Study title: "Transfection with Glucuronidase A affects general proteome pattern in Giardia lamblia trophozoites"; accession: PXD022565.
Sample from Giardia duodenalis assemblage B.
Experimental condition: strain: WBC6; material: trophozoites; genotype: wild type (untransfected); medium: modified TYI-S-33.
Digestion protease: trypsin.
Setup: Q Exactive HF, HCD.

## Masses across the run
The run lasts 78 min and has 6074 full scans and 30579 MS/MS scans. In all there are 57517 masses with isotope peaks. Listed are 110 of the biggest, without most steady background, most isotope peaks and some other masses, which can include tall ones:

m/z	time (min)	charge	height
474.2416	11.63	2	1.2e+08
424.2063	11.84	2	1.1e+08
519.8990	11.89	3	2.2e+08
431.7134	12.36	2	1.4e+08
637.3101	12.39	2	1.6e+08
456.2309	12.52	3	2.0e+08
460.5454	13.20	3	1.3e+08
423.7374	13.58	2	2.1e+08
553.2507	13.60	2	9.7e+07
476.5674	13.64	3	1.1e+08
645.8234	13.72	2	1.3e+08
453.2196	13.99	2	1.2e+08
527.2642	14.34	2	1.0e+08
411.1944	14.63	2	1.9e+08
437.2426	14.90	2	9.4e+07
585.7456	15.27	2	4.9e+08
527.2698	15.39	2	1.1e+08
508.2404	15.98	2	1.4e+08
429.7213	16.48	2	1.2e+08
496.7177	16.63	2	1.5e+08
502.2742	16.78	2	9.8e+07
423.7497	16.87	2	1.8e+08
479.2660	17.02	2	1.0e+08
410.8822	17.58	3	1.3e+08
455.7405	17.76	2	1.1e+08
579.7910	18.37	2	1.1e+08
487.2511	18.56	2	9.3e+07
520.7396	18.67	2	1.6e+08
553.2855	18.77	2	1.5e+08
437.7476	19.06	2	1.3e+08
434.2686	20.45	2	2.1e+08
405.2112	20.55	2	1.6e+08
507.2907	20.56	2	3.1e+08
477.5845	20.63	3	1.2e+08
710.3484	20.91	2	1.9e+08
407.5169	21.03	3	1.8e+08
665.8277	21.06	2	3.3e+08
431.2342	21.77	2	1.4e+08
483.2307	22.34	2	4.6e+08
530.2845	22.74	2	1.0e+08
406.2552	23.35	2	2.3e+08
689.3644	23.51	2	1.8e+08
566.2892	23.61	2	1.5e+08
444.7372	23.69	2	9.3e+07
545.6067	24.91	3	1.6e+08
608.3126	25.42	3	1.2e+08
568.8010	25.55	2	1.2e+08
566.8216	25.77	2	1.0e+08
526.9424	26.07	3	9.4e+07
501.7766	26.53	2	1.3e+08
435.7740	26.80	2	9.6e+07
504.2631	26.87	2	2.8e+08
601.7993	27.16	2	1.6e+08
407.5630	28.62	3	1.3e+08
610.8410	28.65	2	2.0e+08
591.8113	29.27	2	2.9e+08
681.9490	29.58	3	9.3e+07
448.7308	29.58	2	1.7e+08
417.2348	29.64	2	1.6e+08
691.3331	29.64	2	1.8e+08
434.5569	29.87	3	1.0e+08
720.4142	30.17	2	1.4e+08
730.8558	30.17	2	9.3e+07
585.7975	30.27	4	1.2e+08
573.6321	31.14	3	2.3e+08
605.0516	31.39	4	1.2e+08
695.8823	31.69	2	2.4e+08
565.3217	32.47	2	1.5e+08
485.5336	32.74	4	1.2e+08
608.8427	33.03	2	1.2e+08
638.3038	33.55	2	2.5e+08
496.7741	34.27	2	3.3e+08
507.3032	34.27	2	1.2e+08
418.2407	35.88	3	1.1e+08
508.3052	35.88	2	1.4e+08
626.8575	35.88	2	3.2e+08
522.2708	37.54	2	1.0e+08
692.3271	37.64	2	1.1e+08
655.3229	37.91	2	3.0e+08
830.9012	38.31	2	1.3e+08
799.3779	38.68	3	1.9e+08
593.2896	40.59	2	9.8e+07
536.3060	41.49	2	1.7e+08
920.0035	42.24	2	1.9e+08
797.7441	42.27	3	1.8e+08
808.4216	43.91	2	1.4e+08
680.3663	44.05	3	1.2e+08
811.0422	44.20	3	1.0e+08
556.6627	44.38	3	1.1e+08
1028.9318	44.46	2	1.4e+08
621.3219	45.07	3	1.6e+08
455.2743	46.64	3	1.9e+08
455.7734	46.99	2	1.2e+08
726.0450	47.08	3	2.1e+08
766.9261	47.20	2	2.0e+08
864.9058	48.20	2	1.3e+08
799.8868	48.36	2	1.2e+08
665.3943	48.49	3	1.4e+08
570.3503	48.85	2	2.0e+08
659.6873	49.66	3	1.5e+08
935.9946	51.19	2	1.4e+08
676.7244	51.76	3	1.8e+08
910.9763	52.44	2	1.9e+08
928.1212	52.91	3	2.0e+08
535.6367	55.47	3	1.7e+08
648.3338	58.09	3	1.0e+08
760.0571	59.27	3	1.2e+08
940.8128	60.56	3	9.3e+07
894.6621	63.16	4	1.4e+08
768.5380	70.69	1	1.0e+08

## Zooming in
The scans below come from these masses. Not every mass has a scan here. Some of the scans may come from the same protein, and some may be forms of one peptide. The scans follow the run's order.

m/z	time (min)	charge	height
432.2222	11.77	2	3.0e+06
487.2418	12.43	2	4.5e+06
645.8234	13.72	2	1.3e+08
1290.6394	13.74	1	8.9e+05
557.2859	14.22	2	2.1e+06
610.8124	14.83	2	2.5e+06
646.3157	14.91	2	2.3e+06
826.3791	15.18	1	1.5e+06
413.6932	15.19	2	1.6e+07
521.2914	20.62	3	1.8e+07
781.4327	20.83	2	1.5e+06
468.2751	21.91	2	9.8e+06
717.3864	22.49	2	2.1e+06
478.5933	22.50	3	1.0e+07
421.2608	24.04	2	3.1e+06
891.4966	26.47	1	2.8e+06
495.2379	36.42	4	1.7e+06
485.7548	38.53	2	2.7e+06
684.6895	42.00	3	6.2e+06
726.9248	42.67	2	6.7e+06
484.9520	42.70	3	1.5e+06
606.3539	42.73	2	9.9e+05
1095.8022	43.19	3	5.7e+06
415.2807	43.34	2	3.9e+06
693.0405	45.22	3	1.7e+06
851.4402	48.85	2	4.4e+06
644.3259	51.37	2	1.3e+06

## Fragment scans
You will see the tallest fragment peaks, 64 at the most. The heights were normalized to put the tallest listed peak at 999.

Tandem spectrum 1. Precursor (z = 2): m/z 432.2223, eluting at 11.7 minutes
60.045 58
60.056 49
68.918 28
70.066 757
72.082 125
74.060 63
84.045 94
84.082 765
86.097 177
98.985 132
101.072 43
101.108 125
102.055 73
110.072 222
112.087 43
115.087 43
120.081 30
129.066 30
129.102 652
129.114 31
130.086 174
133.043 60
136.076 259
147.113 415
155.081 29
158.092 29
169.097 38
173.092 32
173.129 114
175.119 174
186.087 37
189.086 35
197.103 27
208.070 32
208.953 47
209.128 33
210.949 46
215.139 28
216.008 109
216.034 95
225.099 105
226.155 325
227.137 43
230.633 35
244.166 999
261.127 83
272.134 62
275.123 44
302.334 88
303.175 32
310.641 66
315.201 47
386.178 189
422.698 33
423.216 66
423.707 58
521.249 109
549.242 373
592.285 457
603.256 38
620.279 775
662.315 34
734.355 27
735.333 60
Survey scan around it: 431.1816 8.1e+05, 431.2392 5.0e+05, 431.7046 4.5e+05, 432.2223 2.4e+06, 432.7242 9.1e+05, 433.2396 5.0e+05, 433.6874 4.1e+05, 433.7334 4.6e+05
Candidate: RDNYAPK (high, 99%)
Protein: SSU ribosomal protein S17E (QR46_3634, A0A132NQS1)
Annotated peaks:
244.166: y2
620.279: b5
84.082: imm K-NH3
70.066: imm P
129.102: y1-H2O
592.285: a5
147.113: y1
549.242: b4
226.155: y2-H2O
136.076: imm Y
386.178: b3
130.086: y1-NH3
101.108: imm K
521.249: a4
310.641: b5^2+
423.216: p-H2O^2+
272.134: b2
423.707: p-NH3^2+
315.201: y3
275.123: b4^2+
112.087: imm R-NH3
227.137: y2-NH3
603.256: b5-NH3
169.097: int(AP)
129.114: a1

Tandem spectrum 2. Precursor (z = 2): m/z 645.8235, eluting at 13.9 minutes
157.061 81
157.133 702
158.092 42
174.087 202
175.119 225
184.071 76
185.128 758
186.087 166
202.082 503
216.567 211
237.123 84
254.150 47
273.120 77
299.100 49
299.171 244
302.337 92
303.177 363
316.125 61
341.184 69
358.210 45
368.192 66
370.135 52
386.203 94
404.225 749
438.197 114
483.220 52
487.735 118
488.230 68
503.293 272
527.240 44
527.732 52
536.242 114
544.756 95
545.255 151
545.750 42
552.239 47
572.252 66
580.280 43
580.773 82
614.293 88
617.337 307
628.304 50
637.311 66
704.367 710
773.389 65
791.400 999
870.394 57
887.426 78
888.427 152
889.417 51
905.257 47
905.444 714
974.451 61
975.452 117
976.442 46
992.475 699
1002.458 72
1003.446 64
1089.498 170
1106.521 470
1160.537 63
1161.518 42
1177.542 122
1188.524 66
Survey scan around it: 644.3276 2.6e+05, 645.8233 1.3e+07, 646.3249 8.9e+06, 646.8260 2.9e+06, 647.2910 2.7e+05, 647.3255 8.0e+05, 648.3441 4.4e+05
Candidate: LANSNSSNVTGAR (high, 99%)
Annotated peaks:
791.400: y8
185.128: b2
404.225: y4
905.444: y9
704.367: y7
157.133: a2
992.475: y10
202.082: int(NS)
1106.521: y11
303.177: y3
617.337: y6
503.293: y5
299.171: b3
175.119: y1
174.087: int(NS-CO)
1089.498: y11-NH3
186.087: int(AN)
545.255: y11-NH3^2+
487.735: y10-H2O^2+
975.452: y10-NH3
544.756: y11-H2O^2+
386.203: b4
580.773: y12-NH3^2+
887.426: b9
273.120: int(ANS)
184.071: int(NS-H2O)
488.230: y10-NH3^2+
368.192: b4-H2O
637.311: p-NH3^2+
773.389: y8-H2O
1160.537: y12-NH3
316.125: int(NSN)
870.394: b9-NH3
483.220: b5-NH3
358.210: a4
580.280: y12-H2O^2+
158.092: y1-NH3

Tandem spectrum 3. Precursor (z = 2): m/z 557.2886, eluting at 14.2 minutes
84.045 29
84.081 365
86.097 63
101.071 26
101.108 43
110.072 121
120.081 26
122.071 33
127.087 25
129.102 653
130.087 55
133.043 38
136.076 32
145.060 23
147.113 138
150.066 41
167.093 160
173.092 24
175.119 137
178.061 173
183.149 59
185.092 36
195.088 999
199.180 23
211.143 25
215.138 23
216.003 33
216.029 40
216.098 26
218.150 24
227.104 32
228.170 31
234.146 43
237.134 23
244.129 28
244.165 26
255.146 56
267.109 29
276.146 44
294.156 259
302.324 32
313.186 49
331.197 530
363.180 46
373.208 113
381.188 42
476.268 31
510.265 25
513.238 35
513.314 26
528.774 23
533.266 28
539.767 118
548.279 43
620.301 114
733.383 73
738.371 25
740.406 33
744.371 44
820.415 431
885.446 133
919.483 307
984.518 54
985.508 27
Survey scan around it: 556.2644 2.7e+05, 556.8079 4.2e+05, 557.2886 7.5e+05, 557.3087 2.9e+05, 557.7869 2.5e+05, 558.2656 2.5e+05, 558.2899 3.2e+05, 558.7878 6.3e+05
Candidate: GHVSLSTQER (high, 99%)
Protein: Putative SBDS C-terminal domain protein (QR46_2576, A0A132NTP9)
Annotated peaks:
195.088: b2
820.415: y7
919.483: y8
294.156: b3
167.093: a2
175.119: y1
110.072: imm H
620.301: y5
733.383: y6
86.097: imm L/I
363.180: b4-H2O
276.146: b3-H2O
548.279: p-H2O^2+
381.188: b4
84.045: imm E-H2O
533.266: y4
101.071: imm Q
528.774: y9^2+
237.134: int(HV)
Probably mixed in: KVFVEHPEK (2+), giving y1 147.113, b2 228.170, y3 373.208, y4 510.265, b6 740.406, y7 885.446, y8 984.518

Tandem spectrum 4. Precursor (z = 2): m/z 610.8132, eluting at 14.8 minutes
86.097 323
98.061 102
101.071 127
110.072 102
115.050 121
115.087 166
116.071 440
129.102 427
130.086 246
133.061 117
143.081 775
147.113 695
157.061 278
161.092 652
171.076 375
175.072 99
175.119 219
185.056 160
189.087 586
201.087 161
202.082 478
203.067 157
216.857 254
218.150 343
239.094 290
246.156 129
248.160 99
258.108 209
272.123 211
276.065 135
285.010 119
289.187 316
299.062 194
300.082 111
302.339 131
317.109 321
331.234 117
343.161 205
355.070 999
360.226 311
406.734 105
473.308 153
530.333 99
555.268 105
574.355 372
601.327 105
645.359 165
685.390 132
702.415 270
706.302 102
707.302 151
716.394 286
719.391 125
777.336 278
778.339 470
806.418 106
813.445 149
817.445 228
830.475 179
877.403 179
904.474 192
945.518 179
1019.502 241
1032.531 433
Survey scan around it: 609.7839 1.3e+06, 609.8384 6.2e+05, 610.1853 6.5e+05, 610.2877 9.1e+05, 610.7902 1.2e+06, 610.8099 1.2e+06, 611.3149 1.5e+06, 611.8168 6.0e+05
Candidate: STSDQQTLAAAK (fairly high, 90%)
Protein: Uncharacterized protein (QR46_2566, A0A132NTN9)
Annotated peaks:
147.113: y1
161.092: a2
189.087: b2
1032.531: y10
129.102: y1-H2O
171.076: b2-H2O
574.355: y6
218.150: y2
86.097: imm L/I
289.187: y3
360.226: y4
702.415: y7
130.086: y1-NH3
258.108: b3-H2O
830.475: y8
473.308: y5
813.445: y8-NH3
685.390: y7-NH3
101.071: imm Q
406.734: y8-H2O^2+
Probably mixed in: AAEAVASEDEAR (2+), giving b2 143.081, y1 175.119, y2 246.156, b3 272.123, b4 343.161, y6 706.302, y7 777.336

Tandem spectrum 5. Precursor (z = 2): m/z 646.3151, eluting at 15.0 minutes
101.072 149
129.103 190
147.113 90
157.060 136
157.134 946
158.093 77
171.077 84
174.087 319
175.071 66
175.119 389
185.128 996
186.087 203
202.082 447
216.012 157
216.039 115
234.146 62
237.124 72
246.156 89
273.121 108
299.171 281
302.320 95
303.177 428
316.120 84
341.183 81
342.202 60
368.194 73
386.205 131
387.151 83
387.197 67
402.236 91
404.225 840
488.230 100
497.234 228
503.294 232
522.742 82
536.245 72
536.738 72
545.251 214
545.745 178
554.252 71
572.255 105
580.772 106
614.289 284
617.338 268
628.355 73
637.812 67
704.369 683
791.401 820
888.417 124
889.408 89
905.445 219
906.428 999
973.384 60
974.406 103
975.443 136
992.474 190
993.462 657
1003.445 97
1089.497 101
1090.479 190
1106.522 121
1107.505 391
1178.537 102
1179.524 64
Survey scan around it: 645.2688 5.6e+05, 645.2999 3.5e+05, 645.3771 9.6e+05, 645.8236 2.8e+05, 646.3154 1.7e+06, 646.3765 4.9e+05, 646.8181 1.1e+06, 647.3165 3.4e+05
Compared with scan 2, this peptide measures about 0.98 Da heavier. The peaks in common include that scan's b4, y1, y3, y4, y5, y6, y7 and y8. Moved by the same mass: that scan's y9 to 906.428, y10 to 993.462, y11 to 1107.505.
Candidate: LANSN[Deamidated]SSNVTGAR (high, 99%)
Annotated peaks:
906.428: y9
185.128: b2
157.134: a2
404.225: y4
791.401: y8
704.369: y7
993.462: y10
202.082: int(NS)
303.177: y3
1107.505: y11
175.119: y1
174.087: int(NS-CO)
299.171: b3
617.338: y6
503.294: y5
497.234: y10^2+
545.251: y11-H2O^2+
186.087: int(AN)
1090.479: y11-NH3
545.745: y11-NH3^2+
975.443: y10-H2O
157.060: int(SS-H2O)
386.205: b4
273.121: int(ANS)
580.772: y12-H2O^2+
1178.537: y12
1089.497: y11-H2O
488.230: y10-H2O^2+
246.156: y2
889.408: y9-NH3
158.093: y1-NH3
368.194: b4-H2O
554.252: y11^2+
387.197: y4-NH3
175.071: int(SS)

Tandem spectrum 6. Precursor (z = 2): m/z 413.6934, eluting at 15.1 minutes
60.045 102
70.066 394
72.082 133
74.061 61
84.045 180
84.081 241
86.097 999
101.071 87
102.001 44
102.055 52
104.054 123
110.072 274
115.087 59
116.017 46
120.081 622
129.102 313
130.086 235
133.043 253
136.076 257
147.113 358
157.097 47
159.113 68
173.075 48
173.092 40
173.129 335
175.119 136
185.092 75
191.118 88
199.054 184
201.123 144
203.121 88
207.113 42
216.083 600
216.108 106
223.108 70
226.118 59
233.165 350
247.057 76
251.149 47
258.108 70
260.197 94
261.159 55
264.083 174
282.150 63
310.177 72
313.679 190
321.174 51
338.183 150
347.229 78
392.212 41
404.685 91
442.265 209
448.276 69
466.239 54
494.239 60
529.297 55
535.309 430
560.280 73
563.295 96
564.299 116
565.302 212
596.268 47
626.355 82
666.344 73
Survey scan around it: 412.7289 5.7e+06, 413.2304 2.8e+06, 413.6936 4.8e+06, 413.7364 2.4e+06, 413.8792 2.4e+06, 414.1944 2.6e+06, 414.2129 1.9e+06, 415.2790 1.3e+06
Candidate: C[Carbamidomethyl]MSTSLK (high, 99%)
Protein: SSU ribosomal protein S17E (QR46_3634, A0A132NQS1)
Annotated peaks:
86.097: imm L/I
535.309: y5
147.113: y1
129.102: y1-H2O
133.043: a1
84.081: imm K-NH3
130.086: y1-NH3
264.083: a2
104.054: imm M
60.045: imm S
260.197: y2
404.685: p-H2O^2+
347.229: y3
666.344: y6
448.276: y4
74.061: imm T

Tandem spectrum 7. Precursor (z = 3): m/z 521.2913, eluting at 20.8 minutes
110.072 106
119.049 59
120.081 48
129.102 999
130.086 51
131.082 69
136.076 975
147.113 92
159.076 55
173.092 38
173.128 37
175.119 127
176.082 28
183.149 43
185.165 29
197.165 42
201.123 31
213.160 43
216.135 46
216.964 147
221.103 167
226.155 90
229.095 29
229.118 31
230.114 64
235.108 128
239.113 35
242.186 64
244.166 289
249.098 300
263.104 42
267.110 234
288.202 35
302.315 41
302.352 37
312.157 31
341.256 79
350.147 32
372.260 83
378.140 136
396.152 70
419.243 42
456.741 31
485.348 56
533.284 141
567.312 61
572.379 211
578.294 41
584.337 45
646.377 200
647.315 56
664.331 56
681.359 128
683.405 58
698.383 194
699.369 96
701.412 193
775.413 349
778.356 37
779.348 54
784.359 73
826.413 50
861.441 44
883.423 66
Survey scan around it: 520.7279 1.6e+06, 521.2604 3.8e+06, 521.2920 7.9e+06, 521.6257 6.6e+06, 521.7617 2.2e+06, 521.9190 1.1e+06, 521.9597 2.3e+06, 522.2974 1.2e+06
Candidate: KIVENNYESLKPK (high, 99%)
Protein: SSU ribosomal protein S17E (QR46_3634, A0A132NQS1)
Annotated peaks:
129.102: y1-H2O
136.076: imm Y
244.166: y2
572.379: y5
698.383: b6
701.412: y6
681.359: b6-NH3
699.369: b12-H2O^2+
147.113: y1
226.155: y2-H2O
372.260: y3
341.256: b3
242.186: b2
567.312: b5-NH3
683.405: y6-H2O
485.348: y4
130.086: y1-NH3
584.337: b5
861.441: b7

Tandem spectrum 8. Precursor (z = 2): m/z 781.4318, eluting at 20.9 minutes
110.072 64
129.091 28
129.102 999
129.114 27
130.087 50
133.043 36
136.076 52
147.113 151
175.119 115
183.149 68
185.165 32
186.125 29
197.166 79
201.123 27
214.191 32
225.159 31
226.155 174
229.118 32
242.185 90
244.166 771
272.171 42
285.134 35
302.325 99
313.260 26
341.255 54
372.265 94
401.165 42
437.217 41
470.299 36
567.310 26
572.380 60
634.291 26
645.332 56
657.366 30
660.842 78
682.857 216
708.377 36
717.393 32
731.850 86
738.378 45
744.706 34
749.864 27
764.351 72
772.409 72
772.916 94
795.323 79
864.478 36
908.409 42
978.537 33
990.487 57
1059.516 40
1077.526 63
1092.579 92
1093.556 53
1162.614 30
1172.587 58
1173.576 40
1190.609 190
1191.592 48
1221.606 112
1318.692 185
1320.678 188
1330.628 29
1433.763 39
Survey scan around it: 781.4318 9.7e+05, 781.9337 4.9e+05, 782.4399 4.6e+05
Same neutral mass as scan 7, in a different charge state and at about the same time. The peaks in common include scan 7's b2, b3, y1, y2, y3 and y5.
Candidate: KIVENNYESLKPK (high, 99%)
Protein: SSU ribosomal protein S17E (QR46_3634, A0A132NQS1)
Annotated peaks:
129.102: y1-H2O
244.166: y2
1190.609: b10
1320.678: y11
1318.692: b11
226.155: y2-H2O
147.113: y1
1221.606: y10
372.265: y3
772.916: p-NH3^2+
1092.579: y9
242.185: b2
660.842: y11^2+
1077.526: b9
572.380: y5
1172.587: b10-H2O
990.487: b8
341.255: b3
136.076: imm Y
130.087: y1-NH3
1173.576: b10-NH3
1059.516: b9-H2O
1433.763: y12
864.478: y7
470.299: b4
708.377: b12^2+
978.537: y8
717.393: y12^2+
229.118: int(VE)
214.191: a2
225.159: b2-NH3
1162.614: a10
201.123: int(SL)
313.260: a3
567.310: b5-NH3

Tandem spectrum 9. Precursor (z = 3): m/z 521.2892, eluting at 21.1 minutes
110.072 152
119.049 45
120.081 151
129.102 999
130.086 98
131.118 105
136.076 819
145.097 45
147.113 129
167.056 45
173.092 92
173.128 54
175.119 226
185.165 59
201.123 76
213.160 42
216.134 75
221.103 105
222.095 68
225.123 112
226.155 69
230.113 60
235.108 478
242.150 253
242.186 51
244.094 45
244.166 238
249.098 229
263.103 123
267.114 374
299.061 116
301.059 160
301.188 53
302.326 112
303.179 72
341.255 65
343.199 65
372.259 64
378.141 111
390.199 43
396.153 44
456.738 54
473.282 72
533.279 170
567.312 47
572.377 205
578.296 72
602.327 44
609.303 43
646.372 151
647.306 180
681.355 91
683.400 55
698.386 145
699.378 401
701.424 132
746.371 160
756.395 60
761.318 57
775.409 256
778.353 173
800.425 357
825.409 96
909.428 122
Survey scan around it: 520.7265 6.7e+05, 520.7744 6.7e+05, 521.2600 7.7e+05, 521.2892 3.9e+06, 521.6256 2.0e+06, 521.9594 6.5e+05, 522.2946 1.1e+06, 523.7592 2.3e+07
Same neutral mass as scan 8, at another charge and at about the same time. Shared peaks include scan 8's b2, b3, y1, y2, y3 and y5.
Candidate: KIVENNYESLKPK (high, 99%)
Protein: SSU ribosomal protein S17E (QR46_3634, A0A132NQS1)
Annotated peaks:
129.102: y1-H2O
136.076: imm Y
699.378: b12-H2O^2+
244.166: y2
572.377: y5
698.386: b6
701.424: y6
147.113: y1
130.086: y1-NH3
681.355: b6-NH3
226.155: y2-H2O
341.255: b3
372.259: y3
242.186: b2
567.312: b5-NH3

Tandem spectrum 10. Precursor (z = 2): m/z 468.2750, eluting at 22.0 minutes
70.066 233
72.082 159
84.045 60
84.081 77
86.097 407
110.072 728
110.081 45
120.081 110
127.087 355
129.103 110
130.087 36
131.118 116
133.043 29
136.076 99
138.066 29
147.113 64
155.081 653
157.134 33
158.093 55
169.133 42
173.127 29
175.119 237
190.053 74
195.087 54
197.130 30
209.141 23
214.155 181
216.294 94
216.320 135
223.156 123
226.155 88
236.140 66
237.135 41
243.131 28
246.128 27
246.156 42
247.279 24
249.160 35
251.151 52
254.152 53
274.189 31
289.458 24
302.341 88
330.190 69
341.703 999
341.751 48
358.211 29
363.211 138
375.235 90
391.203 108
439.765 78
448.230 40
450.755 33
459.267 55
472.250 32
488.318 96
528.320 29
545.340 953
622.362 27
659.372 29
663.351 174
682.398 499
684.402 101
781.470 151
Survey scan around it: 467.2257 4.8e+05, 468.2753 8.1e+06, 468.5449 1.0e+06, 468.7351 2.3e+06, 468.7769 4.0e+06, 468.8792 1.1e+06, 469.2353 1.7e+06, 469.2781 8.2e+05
Candidate: GPVHGISLR (high, 99%)
Protein: SSU ribosomal protein S17E (QR46_3634, A0A132NQS1)
Annotated peaks:
341.703: y6^2+
545.340: y5
110.072: imm H
155.081: b2
682.398: y6
86.097: imm L/I
127.087: a2
175.119: y1
70.066: imm P
72.082: imm V
781.470: y7
488.318: y4
375.235: y3
226.155: a3
439.765: y8^2+
236.140: b3-H2O
158.093: y1-NH3
459.267: p-H2O^2+
195.087: int(HG)
254.152: b3
169.133: int(PV-CO)
237.135: int(VH)
448.230: b5
197.130: int(PV)
358.211: y3-NH3
209.141: int(VH-CO)

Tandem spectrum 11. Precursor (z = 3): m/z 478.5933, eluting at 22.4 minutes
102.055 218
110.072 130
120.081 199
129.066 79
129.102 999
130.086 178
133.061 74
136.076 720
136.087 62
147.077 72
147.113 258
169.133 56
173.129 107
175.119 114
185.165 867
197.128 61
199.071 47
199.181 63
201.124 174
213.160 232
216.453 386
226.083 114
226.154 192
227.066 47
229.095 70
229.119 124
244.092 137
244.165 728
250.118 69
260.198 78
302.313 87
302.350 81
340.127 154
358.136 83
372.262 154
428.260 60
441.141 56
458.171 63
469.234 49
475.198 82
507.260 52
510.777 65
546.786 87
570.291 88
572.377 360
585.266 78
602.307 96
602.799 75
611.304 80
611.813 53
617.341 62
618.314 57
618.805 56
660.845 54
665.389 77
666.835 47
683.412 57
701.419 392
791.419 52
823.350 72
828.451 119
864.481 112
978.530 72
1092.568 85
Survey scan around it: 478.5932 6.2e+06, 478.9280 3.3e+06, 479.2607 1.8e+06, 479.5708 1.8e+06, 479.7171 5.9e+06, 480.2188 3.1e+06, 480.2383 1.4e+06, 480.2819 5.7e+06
Relative to scan 9, the neutral mass is about 128.09 Da lighter. The peaks in common include scan 9's y1, y2, y3, y5 and y6. Moved by the same mass: scan 9's b6 to 570.291 (b5 here).
Candidate: IVENNYESLKPK (high, 99%)
Protein: SSU ribosomal protein S17E (QR46_3634, A0A132NQS1)
Annotated peaks:
129.102: y1-H2O
185.165: a2
244.165: y2
136.076: imm Y
701.419: y6
572.377: y5
147.113: y1
213.160: b2
102.055: imm E
226.154: y2-H2O
130.086: y1-NH3
201.124: int(SL)
372.262: y3
340.127: int(ENN-H2O)
244.092: int(EN)
229.119: int(VE)
226.083: int(EN-H2O)
864.481: y7
173.129: int(SL-CO)
602.307: y10-H2O^2+
570.291: b5
546.786: y9^2+
1092.568: y9
358.136: int(ENN)
611.304: y10^2+
602.799: y10-NH3^2+
978.530: y8
229.095: int(NN)
683.412: y6-H2O
660.845: y11^2+

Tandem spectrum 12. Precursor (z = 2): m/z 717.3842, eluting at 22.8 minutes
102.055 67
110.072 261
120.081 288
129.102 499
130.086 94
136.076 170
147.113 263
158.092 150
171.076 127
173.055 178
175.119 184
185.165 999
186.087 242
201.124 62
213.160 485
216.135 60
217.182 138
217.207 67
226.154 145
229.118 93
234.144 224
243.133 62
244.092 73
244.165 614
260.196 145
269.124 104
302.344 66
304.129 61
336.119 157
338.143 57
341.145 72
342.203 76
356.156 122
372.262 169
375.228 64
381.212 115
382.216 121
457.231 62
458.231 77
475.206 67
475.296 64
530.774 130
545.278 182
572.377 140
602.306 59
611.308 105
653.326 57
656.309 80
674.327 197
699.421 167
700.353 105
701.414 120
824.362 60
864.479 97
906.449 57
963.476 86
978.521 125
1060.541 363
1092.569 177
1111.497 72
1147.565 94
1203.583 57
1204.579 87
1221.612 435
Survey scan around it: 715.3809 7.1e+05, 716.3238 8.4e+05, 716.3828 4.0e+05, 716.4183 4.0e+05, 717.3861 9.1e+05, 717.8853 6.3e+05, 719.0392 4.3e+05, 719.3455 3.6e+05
The same neutral mass as scan 11, at another charge and at about the same time. Recurring here: scan 11's y2, y3, y5, y6, y7, y8, y9 and y10^2+.
Candidate: IVENNYESLKPK (high, 99%)
Protein: SSU ribosomal protein S17E (QR46_3634, A0A132NQS1)
Annotated peaks:
185.165: a2
244.165: y2
129.102: y1-H2O
213.160: b2
1221.612: y10
147.113: y1
1092.569: y9
136.076: imm Y
372.262: y3
226.154: y2-H2O
572.377: y5
978.521: y8
701.414: y6
611.308: y10^2+
864.479: y7
130.086: y1-NH3
229.118: int(VE)
1204.579: y10-NH3
342.203: b3
244.092: int(EN)
102.055: imm E
201.124: int(SL)
602.306: y10-H2O^2+

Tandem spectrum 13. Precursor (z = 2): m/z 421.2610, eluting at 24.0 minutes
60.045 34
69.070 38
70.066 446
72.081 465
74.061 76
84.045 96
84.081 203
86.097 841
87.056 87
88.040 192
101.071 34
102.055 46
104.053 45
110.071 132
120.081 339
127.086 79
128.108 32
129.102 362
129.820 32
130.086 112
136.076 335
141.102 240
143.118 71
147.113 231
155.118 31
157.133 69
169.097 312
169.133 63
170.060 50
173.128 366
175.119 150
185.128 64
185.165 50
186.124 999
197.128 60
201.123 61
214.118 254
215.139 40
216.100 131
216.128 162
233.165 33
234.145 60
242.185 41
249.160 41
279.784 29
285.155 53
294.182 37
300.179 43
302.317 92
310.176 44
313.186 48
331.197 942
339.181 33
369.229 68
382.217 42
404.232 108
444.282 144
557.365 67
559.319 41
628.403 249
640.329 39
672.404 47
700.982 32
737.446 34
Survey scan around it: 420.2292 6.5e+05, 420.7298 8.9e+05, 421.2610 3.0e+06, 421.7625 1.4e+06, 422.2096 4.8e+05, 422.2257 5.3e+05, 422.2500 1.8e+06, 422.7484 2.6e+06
Candidate: NVAIIPSK (high, 99%)
Protein: SSU ribosomal protein S17E (QR46_3634, A0A132NQS1)
Annotated peaks:
186.124: a2
331.197: y3
86.097: imm L/I
72.081: imm V
70.066: imm P
129.102: y1-H2O
214.118: b2
628.403: y6
147.113: y1
84.081: imm K-NH3
444.282: y4
130.086: y1-NH3
87.056: a1
157.133: int(AI-CO)
557.365: y5
185.128: int(AI)
234.145: y2
285.155: b3
313.186: y3-H2O
60.045: imm S

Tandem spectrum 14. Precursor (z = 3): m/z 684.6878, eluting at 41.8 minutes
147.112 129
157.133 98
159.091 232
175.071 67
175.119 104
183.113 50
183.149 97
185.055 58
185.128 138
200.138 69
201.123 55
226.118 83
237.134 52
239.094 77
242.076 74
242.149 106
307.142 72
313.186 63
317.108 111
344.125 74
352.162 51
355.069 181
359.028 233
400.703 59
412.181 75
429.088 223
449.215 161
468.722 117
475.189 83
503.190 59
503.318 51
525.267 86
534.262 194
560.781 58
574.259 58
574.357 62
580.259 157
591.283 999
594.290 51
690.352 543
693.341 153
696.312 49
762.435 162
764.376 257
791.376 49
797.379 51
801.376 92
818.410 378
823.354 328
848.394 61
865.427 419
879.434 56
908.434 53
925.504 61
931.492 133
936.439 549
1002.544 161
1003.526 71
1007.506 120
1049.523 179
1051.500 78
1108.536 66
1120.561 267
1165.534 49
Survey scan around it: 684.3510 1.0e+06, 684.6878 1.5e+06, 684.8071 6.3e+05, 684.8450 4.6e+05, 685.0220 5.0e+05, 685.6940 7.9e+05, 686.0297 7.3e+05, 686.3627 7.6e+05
Candidate: VHDLENDLIALQVGGSNTR via the M+1 peak (high, 99%)
Annotated peaks:
591.283: y6
936.439: b8
690.352: y7
818.410: y8
823.354: b7
1120.561: b10
534.262: y5
1049.523: b9
185.128: int(IA)
931.492: y9
468.722: b8^2+
242.149: int(LQ)
175.119: y1
157.133: int(IA-CO)
801.376: y8-NH3
525.267: b9^2+
412.181: b7^2+
313.186: int(ALQ)
400.703: y8-H2O^2+
574.259: y6-NH3
560.781: b10^2+
879.434: b17-H2O^2+
237.134: b2
594.290: b5
352.162: b3

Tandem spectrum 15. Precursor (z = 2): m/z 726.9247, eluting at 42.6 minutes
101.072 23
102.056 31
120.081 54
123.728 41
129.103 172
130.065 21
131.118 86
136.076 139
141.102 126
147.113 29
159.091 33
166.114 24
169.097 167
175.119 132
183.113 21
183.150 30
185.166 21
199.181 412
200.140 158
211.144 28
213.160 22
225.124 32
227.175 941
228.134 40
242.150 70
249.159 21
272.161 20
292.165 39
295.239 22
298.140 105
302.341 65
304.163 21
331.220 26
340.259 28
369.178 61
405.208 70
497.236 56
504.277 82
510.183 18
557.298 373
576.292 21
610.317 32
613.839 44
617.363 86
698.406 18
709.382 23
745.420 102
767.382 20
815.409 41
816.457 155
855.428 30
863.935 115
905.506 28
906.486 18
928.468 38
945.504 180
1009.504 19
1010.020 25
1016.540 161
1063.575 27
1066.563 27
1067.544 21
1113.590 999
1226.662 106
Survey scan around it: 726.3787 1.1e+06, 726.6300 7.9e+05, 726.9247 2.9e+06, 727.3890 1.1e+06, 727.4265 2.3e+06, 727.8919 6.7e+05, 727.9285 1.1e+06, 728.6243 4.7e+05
Candidate: ILIPAEAQLVTER (high, 99%)
Annotated peaks:
1113.590: y10
227.175: b2
199.181: a2
557.298: y10^2+
945.504: y8
169.097: int(PA)
1016.540: y9
816.457: y7
175.119: y1
141.102: int(PA-CO)
1226.662: y11
298.140: int(PAE)
745.420: y6
617.363: y5
504.277: y4
242.150: int(QL)
405.208: y3
369.178: int(PAEA)
497.236: int(PAEAQ)
613.839: y11^2+
928.468: y8-NH3
610.317: int(PAEAQL)
102.056: imm E
183.150: int(IP-CO)
340.259: b3
211.144: int(IP)
101.072: imm Q
213.160: int(LV)
304.163: y2
185.166: int(LV-CO)

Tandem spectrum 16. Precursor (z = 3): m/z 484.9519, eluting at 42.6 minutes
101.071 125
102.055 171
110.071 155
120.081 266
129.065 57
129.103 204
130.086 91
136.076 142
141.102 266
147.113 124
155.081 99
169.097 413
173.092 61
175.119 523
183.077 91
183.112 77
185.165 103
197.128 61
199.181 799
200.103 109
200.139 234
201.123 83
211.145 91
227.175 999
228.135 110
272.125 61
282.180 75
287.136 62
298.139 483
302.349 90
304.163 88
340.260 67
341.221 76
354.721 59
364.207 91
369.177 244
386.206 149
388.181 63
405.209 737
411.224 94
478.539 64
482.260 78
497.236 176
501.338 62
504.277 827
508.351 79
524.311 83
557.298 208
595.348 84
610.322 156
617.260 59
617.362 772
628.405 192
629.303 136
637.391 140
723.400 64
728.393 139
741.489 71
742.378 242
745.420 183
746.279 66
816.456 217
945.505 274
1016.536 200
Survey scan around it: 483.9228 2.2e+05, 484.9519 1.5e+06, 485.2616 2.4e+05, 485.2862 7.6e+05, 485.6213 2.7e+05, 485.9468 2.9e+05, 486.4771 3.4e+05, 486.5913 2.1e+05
Same neutral mass as scan 15, in a different charge state and at about the same time. Recurring here: that scan's y3, y4, y5, y6, y7, y8, y9 and y10^2+.
Candidate: ILIPAEAQLVTER (high, 99%)
Annotated peaks:
227.175: b2
504.277: y4
199.181: a2
617.362: y5
405.209: y3
175.119: y1
298.139: int(PAE)
169.097: int(PA)
945.505: y8
141.102: int(PA-CO)
369.177: int(PAEA)
816.456: y7
557.298: y10^2+
1016.536: y9
745.420: y6
497.236: int(PAEAQ)
102.055: imm E
610.322: int(PAEAQL)
637.391: b6
728.393: y6-NH3
101.071: imm Q
200.103: int(AQ)
411.224: int(IPAE)
211.145: int(IP)
364.207: y6-H2O^2+
304.163: y2
201.123: int(VT)
508.351: b5
183.112: int(VT-H2O)
341.221: int(QLV)
282.180: int(IPA)
340.260: b3
388.181: y3-NH3
287.136: y2-NH3
272.125: int(AEA)

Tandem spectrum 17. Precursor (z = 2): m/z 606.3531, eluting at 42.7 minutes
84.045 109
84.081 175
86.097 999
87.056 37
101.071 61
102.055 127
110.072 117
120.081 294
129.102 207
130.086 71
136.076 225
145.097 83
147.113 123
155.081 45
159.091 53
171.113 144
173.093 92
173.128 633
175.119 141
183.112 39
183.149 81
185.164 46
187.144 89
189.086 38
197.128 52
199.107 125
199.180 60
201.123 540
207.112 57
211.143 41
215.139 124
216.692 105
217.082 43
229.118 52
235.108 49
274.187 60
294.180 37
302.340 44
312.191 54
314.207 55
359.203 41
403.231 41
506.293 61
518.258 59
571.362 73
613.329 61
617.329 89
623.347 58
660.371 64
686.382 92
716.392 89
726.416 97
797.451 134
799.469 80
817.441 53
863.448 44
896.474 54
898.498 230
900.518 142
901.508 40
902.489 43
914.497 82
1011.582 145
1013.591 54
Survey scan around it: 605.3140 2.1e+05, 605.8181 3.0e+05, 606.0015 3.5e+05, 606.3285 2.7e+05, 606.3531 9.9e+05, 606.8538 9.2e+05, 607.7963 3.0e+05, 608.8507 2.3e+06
Candidate: TPITIDSLVPR (fairly high, 95%)
Annotated peaks:
86.097: imm L/I
171.113: a2
900.518: y8
175.119: y1
199.107: b2
686.382: y6
799.469: y7
571.362: y5
623.347: b6-H2O
1013.591: y9
312.191: b3
294.180: b3-H2O
Probably mixed in: SILTALSHLEK (2+), giving y1 147.113, b2 201.123, b3 314.207, y5 613.329, y6 726.416, y7 797.451, y8 898.498, y9 1011.582

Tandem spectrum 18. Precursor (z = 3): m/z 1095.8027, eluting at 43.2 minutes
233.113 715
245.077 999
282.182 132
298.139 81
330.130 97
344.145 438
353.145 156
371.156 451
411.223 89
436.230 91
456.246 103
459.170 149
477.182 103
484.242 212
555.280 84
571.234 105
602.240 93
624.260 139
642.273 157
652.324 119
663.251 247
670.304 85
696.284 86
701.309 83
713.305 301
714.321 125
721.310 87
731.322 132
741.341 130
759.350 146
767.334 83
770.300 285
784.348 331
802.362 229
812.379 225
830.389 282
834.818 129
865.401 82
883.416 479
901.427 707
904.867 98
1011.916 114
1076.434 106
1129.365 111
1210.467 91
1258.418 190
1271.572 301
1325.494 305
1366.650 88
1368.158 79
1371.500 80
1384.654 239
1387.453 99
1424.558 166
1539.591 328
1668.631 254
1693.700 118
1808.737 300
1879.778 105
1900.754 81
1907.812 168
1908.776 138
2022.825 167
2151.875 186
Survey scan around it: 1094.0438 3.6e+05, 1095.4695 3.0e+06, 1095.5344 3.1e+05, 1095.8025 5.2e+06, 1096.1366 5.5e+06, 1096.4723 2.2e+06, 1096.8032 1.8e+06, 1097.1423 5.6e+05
Candidate: VSLGDDTAAAPASDLPALEEC[Carbamidomethyl]HDEEDVDEVD via the M+1 peak (low, 60%) / other (low, 40%)
Annotated peaks:
233.113: y2
901.427: b10
883.416: b10-H2O
371.156: int(PASD)
344.145: y3-H2O
1271.572: b14
830.389: b9
1384.654: b15
812.379: b9-H2O
484.242: int(PASDL)
459.170: y4-H2O
759.350: b8
282.182: b3-H2O
741.341: b8-H2O
477.182: y4
330.130: int(DVD)
411.223: int(PALE)
1366.650: b15-H2O
670.304: b7-H2O
1900.754: y16

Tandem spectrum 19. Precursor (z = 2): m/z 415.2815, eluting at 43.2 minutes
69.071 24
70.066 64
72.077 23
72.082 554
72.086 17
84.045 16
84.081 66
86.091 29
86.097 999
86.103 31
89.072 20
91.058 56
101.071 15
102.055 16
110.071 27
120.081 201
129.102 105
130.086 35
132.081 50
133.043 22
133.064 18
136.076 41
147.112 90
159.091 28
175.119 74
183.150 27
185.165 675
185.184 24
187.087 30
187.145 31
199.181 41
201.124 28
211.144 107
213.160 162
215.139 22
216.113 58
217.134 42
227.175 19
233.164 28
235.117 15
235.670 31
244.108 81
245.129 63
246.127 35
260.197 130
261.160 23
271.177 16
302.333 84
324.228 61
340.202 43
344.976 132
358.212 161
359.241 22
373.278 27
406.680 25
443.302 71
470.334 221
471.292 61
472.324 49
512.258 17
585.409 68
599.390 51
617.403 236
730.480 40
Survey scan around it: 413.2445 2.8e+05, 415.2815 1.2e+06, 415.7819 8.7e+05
Candidate: VIFPLIK (high, 99%)
Annotated peaks:
86.097: imm L/I
185.165: a2
72.082: imm V
617.403: y5
470.334: y4
120.081: imm F
213.160: b2
358.212: int(IFP)
260.197: y2
211.144: int(PL)
129.102: y1-H2O
147.112: y1
84.081: imm K-NH3
70.066: imm P
245.129: int(FP)
324.228: int(PLI)
217.134: int(FP-CO)
199.181: int(LI-CO)
730.480: y6
130.086: y1-NH3
235.670: y4^2+
233.164: int(IF-CO)
373.278: y3
183.150: int(PL-CO)
261.160: int(IF)
227.175: int(LI)

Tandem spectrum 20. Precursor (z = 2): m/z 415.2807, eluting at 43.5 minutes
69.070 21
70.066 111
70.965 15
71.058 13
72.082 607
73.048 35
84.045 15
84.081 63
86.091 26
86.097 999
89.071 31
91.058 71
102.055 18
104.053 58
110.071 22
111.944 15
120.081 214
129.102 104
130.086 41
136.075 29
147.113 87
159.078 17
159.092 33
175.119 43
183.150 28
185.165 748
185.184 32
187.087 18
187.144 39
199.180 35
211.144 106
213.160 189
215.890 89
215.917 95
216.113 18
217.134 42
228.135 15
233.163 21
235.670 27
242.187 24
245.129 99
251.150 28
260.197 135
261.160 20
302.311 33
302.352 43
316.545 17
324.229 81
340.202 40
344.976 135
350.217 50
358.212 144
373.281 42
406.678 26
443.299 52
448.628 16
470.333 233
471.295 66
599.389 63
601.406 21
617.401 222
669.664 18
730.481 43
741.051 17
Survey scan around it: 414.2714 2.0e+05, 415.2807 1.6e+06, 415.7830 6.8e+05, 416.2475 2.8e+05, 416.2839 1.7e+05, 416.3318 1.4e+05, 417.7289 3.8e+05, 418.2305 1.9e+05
Same precursor as scan 19 and at about the same time. Shared peaks include scan 19's b2, y1, y2, y3, y4, y4^2+, y5 and y6.
Candidate: VIFPLIK (high, 99%)
Annotated peaks:
86.097: imm L/I
185.165: a2
72.082: imm V
470.333: y4
617.401: y5
120.081: imm F
213.160: b2
358.212: int(IFP)
260.197: y2
70.066: imm P
211.144: int(PL)
129.102: y1-H2O
245.129: int(FP)
147.113: y1
324.229: int(PLI)
471.295: int(IFPL)
84.081: imm K-NH3
730.481: y6
217.134: int(FP-CO)
373.281: y3
130.086: y1-NH3
183.150: int(PL-CO)
235.670: y4^2+
242.187: y2-H2O
233.163: int(IF-CO)
261.160: int(IF)

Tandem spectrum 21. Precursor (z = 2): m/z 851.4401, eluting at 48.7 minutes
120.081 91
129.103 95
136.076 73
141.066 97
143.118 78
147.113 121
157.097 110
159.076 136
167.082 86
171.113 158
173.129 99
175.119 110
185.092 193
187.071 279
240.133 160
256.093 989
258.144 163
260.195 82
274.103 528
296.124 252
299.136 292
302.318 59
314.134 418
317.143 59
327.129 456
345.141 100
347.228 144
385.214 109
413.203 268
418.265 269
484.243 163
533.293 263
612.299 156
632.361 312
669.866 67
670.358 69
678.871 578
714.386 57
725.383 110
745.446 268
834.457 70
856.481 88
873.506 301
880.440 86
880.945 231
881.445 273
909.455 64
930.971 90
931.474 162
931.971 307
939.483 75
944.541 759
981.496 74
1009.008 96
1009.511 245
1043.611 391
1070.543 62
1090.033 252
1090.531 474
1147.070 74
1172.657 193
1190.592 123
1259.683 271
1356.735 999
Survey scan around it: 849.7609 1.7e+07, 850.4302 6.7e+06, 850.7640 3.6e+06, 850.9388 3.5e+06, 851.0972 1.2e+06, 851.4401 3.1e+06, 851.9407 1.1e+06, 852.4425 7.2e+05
Candidate: ADSAPSEVAQIVDASLK via the M+1 peak (fairly high, 90%)
Annotated peaks:
1356.735: y13
256.093: b3-H2O
944.541: y9
678.871: y13^2+
274.103: b3
327.129: b4-H2O
314.134: int(PSE)
1043.611: y10
632.361: y6
873.506: y8
187.071: b2
1259.683: y12
418.265: y4
413.203: int(PSEV)
745.446: y7
533.293: y5
296.124: int(PSE-H2O)
185.092: int(PS)
1172.657: y11
484.243: int(PSEVA)
171.113: int(VA)
612.299: int(PSEVAQ)
347.228: y3
159.076: a2
147.113: y1
157.097: int(PS-CO)
345.141: b4
129.103: y1-H2O
856.481: y8-NH3
167.082: int(PS-H2O)
260.195: y2
143.118: int(VA-CO)
670.358: y13-NH3^2+
669.866: y13-H2O^2+
317.143: a4
714.386: y14^2+

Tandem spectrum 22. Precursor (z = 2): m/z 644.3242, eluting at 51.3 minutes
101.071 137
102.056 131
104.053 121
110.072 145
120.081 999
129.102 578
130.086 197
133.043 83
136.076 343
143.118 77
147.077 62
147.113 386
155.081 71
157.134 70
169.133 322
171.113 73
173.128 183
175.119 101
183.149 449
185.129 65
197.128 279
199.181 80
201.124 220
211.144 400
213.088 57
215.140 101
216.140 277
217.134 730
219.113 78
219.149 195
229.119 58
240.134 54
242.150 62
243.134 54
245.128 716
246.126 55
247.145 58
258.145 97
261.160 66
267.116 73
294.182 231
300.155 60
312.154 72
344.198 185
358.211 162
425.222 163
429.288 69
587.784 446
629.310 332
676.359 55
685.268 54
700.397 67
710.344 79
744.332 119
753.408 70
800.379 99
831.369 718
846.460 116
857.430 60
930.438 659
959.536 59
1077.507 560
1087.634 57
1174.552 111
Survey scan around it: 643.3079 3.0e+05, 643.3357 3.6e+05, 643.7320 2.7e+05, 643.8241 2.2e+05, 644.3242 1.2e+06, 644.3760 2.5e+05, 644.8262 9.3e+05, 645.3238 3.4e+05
Candidate: LPFVSDGFMFK (high, 99%)
Protein: Uncharacterized protein (QR46_2566, A0A132NTN9)
Annotated peaks:
120.081: imm F
217.134: int(PF-CO)
831.369: y7
245.128: int(PF)
930.438: y8
129.102: y1-H2O
1077.507: y9
183.149: a2
587.784: y10^2+
211.144: b2
147.113: y1
629.310: y5
294.182: y2
130.086: y1-NH3
219.149: int(FV-CO)
344.198: int(PFV)
425.222: y3
358.211: b3
104.053: imm M
744.332: y6
1174.552: y10
247.145: int(FV)

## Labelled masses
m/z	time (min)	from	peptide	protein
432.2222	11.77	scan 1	RDNYAPK	SSU ribosomal protein S17E (A0A132NQS1)
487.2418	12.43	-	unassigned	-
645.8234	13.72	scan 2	LANSNSSNVTGAR	-
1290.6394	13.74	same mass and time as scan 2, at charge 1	LANSNSSNVTGAR	-
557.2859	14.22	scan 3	GHVSLSTQER	Putative SBDS C-terminal domain protein (A0A132NTP9)
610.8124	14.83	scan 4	STSDQQTLAAAK	Uncharacterized protein (A0A132NTN9)
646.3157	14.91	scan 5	LANSN[Deamidated]SSNVTGAR	-
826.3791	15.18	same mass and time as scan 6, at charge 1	C[Carbamidomethyl]MSTSLK	SSU ribosomal protein S17E (A0A132NQS1)
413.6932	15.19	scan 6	C[Carbamidomethyl]MSTSLK	SSU ribosomal protein S17E (A0A132NQS1)
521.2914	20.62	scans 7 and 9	KIVENNYESLKPK	SSU ribosomal protein S17E (A0A132NQS1)
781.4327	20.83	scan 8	KIVENNYESLKPK	SSU ribosomal protein S17E (A0A132NQS1)
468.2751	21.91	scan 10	GPVHGISLR	SSU ribosomal protein S17E (A0A132NQS1)
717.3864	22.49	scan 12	IVENNYESLKPK	SSU ribosomal protein S17E (A0A132NQS1)
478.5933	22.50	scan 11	IVENNYESLKPK	SSU ribosomal protein S17E (A0A132NQS1)
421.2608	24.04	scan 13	NVAIIPSK	SSU ribosomal protein S17E (A0A132NQS1)
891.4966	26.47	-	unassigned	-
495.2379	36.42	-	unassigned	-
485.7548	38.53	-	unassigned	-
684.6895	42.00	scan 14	VHDLENDLIALQVGGSNTR via the M+1 peak	-
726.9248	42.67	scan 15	ILIPAEAQLVTER	-
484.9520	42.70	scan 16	ILIPAEAQLVTER	-
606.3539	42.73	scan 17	TPITIDSLVPR	-
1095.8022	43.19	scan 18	VSLGDDTAAAPASDLPALEEC[Carbamidomethyl]HDEEDVDEVD via the M+1 peak (uncertain)	-
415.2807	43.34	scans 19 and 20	VIFPLIK	-
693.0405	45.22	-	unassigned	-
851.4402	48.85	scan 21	ADSAPSEVAQIVDASLK via the M+1 peak	-
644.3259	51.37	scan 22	LPFVSDGFMFK	Uncharacterized protein (A0A132NTN9)

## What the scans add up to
- Scans 1, 6, 7, 8, 9, 10, 11, 12 and 13: 6 peptides of SSU ribosomal protein S17E (QR46_3634, A0A132NQS1). These scans cover residues 15-27, 40-47, 67-75, 84-90 and 116-122 of its 137 residues.
- Scans 4 and 22: 2 peptides of Uncharacterized protein (QR46_2566, A0A132NTN9). These scans cover residues 14-24 and 311-322 of its 362 residues.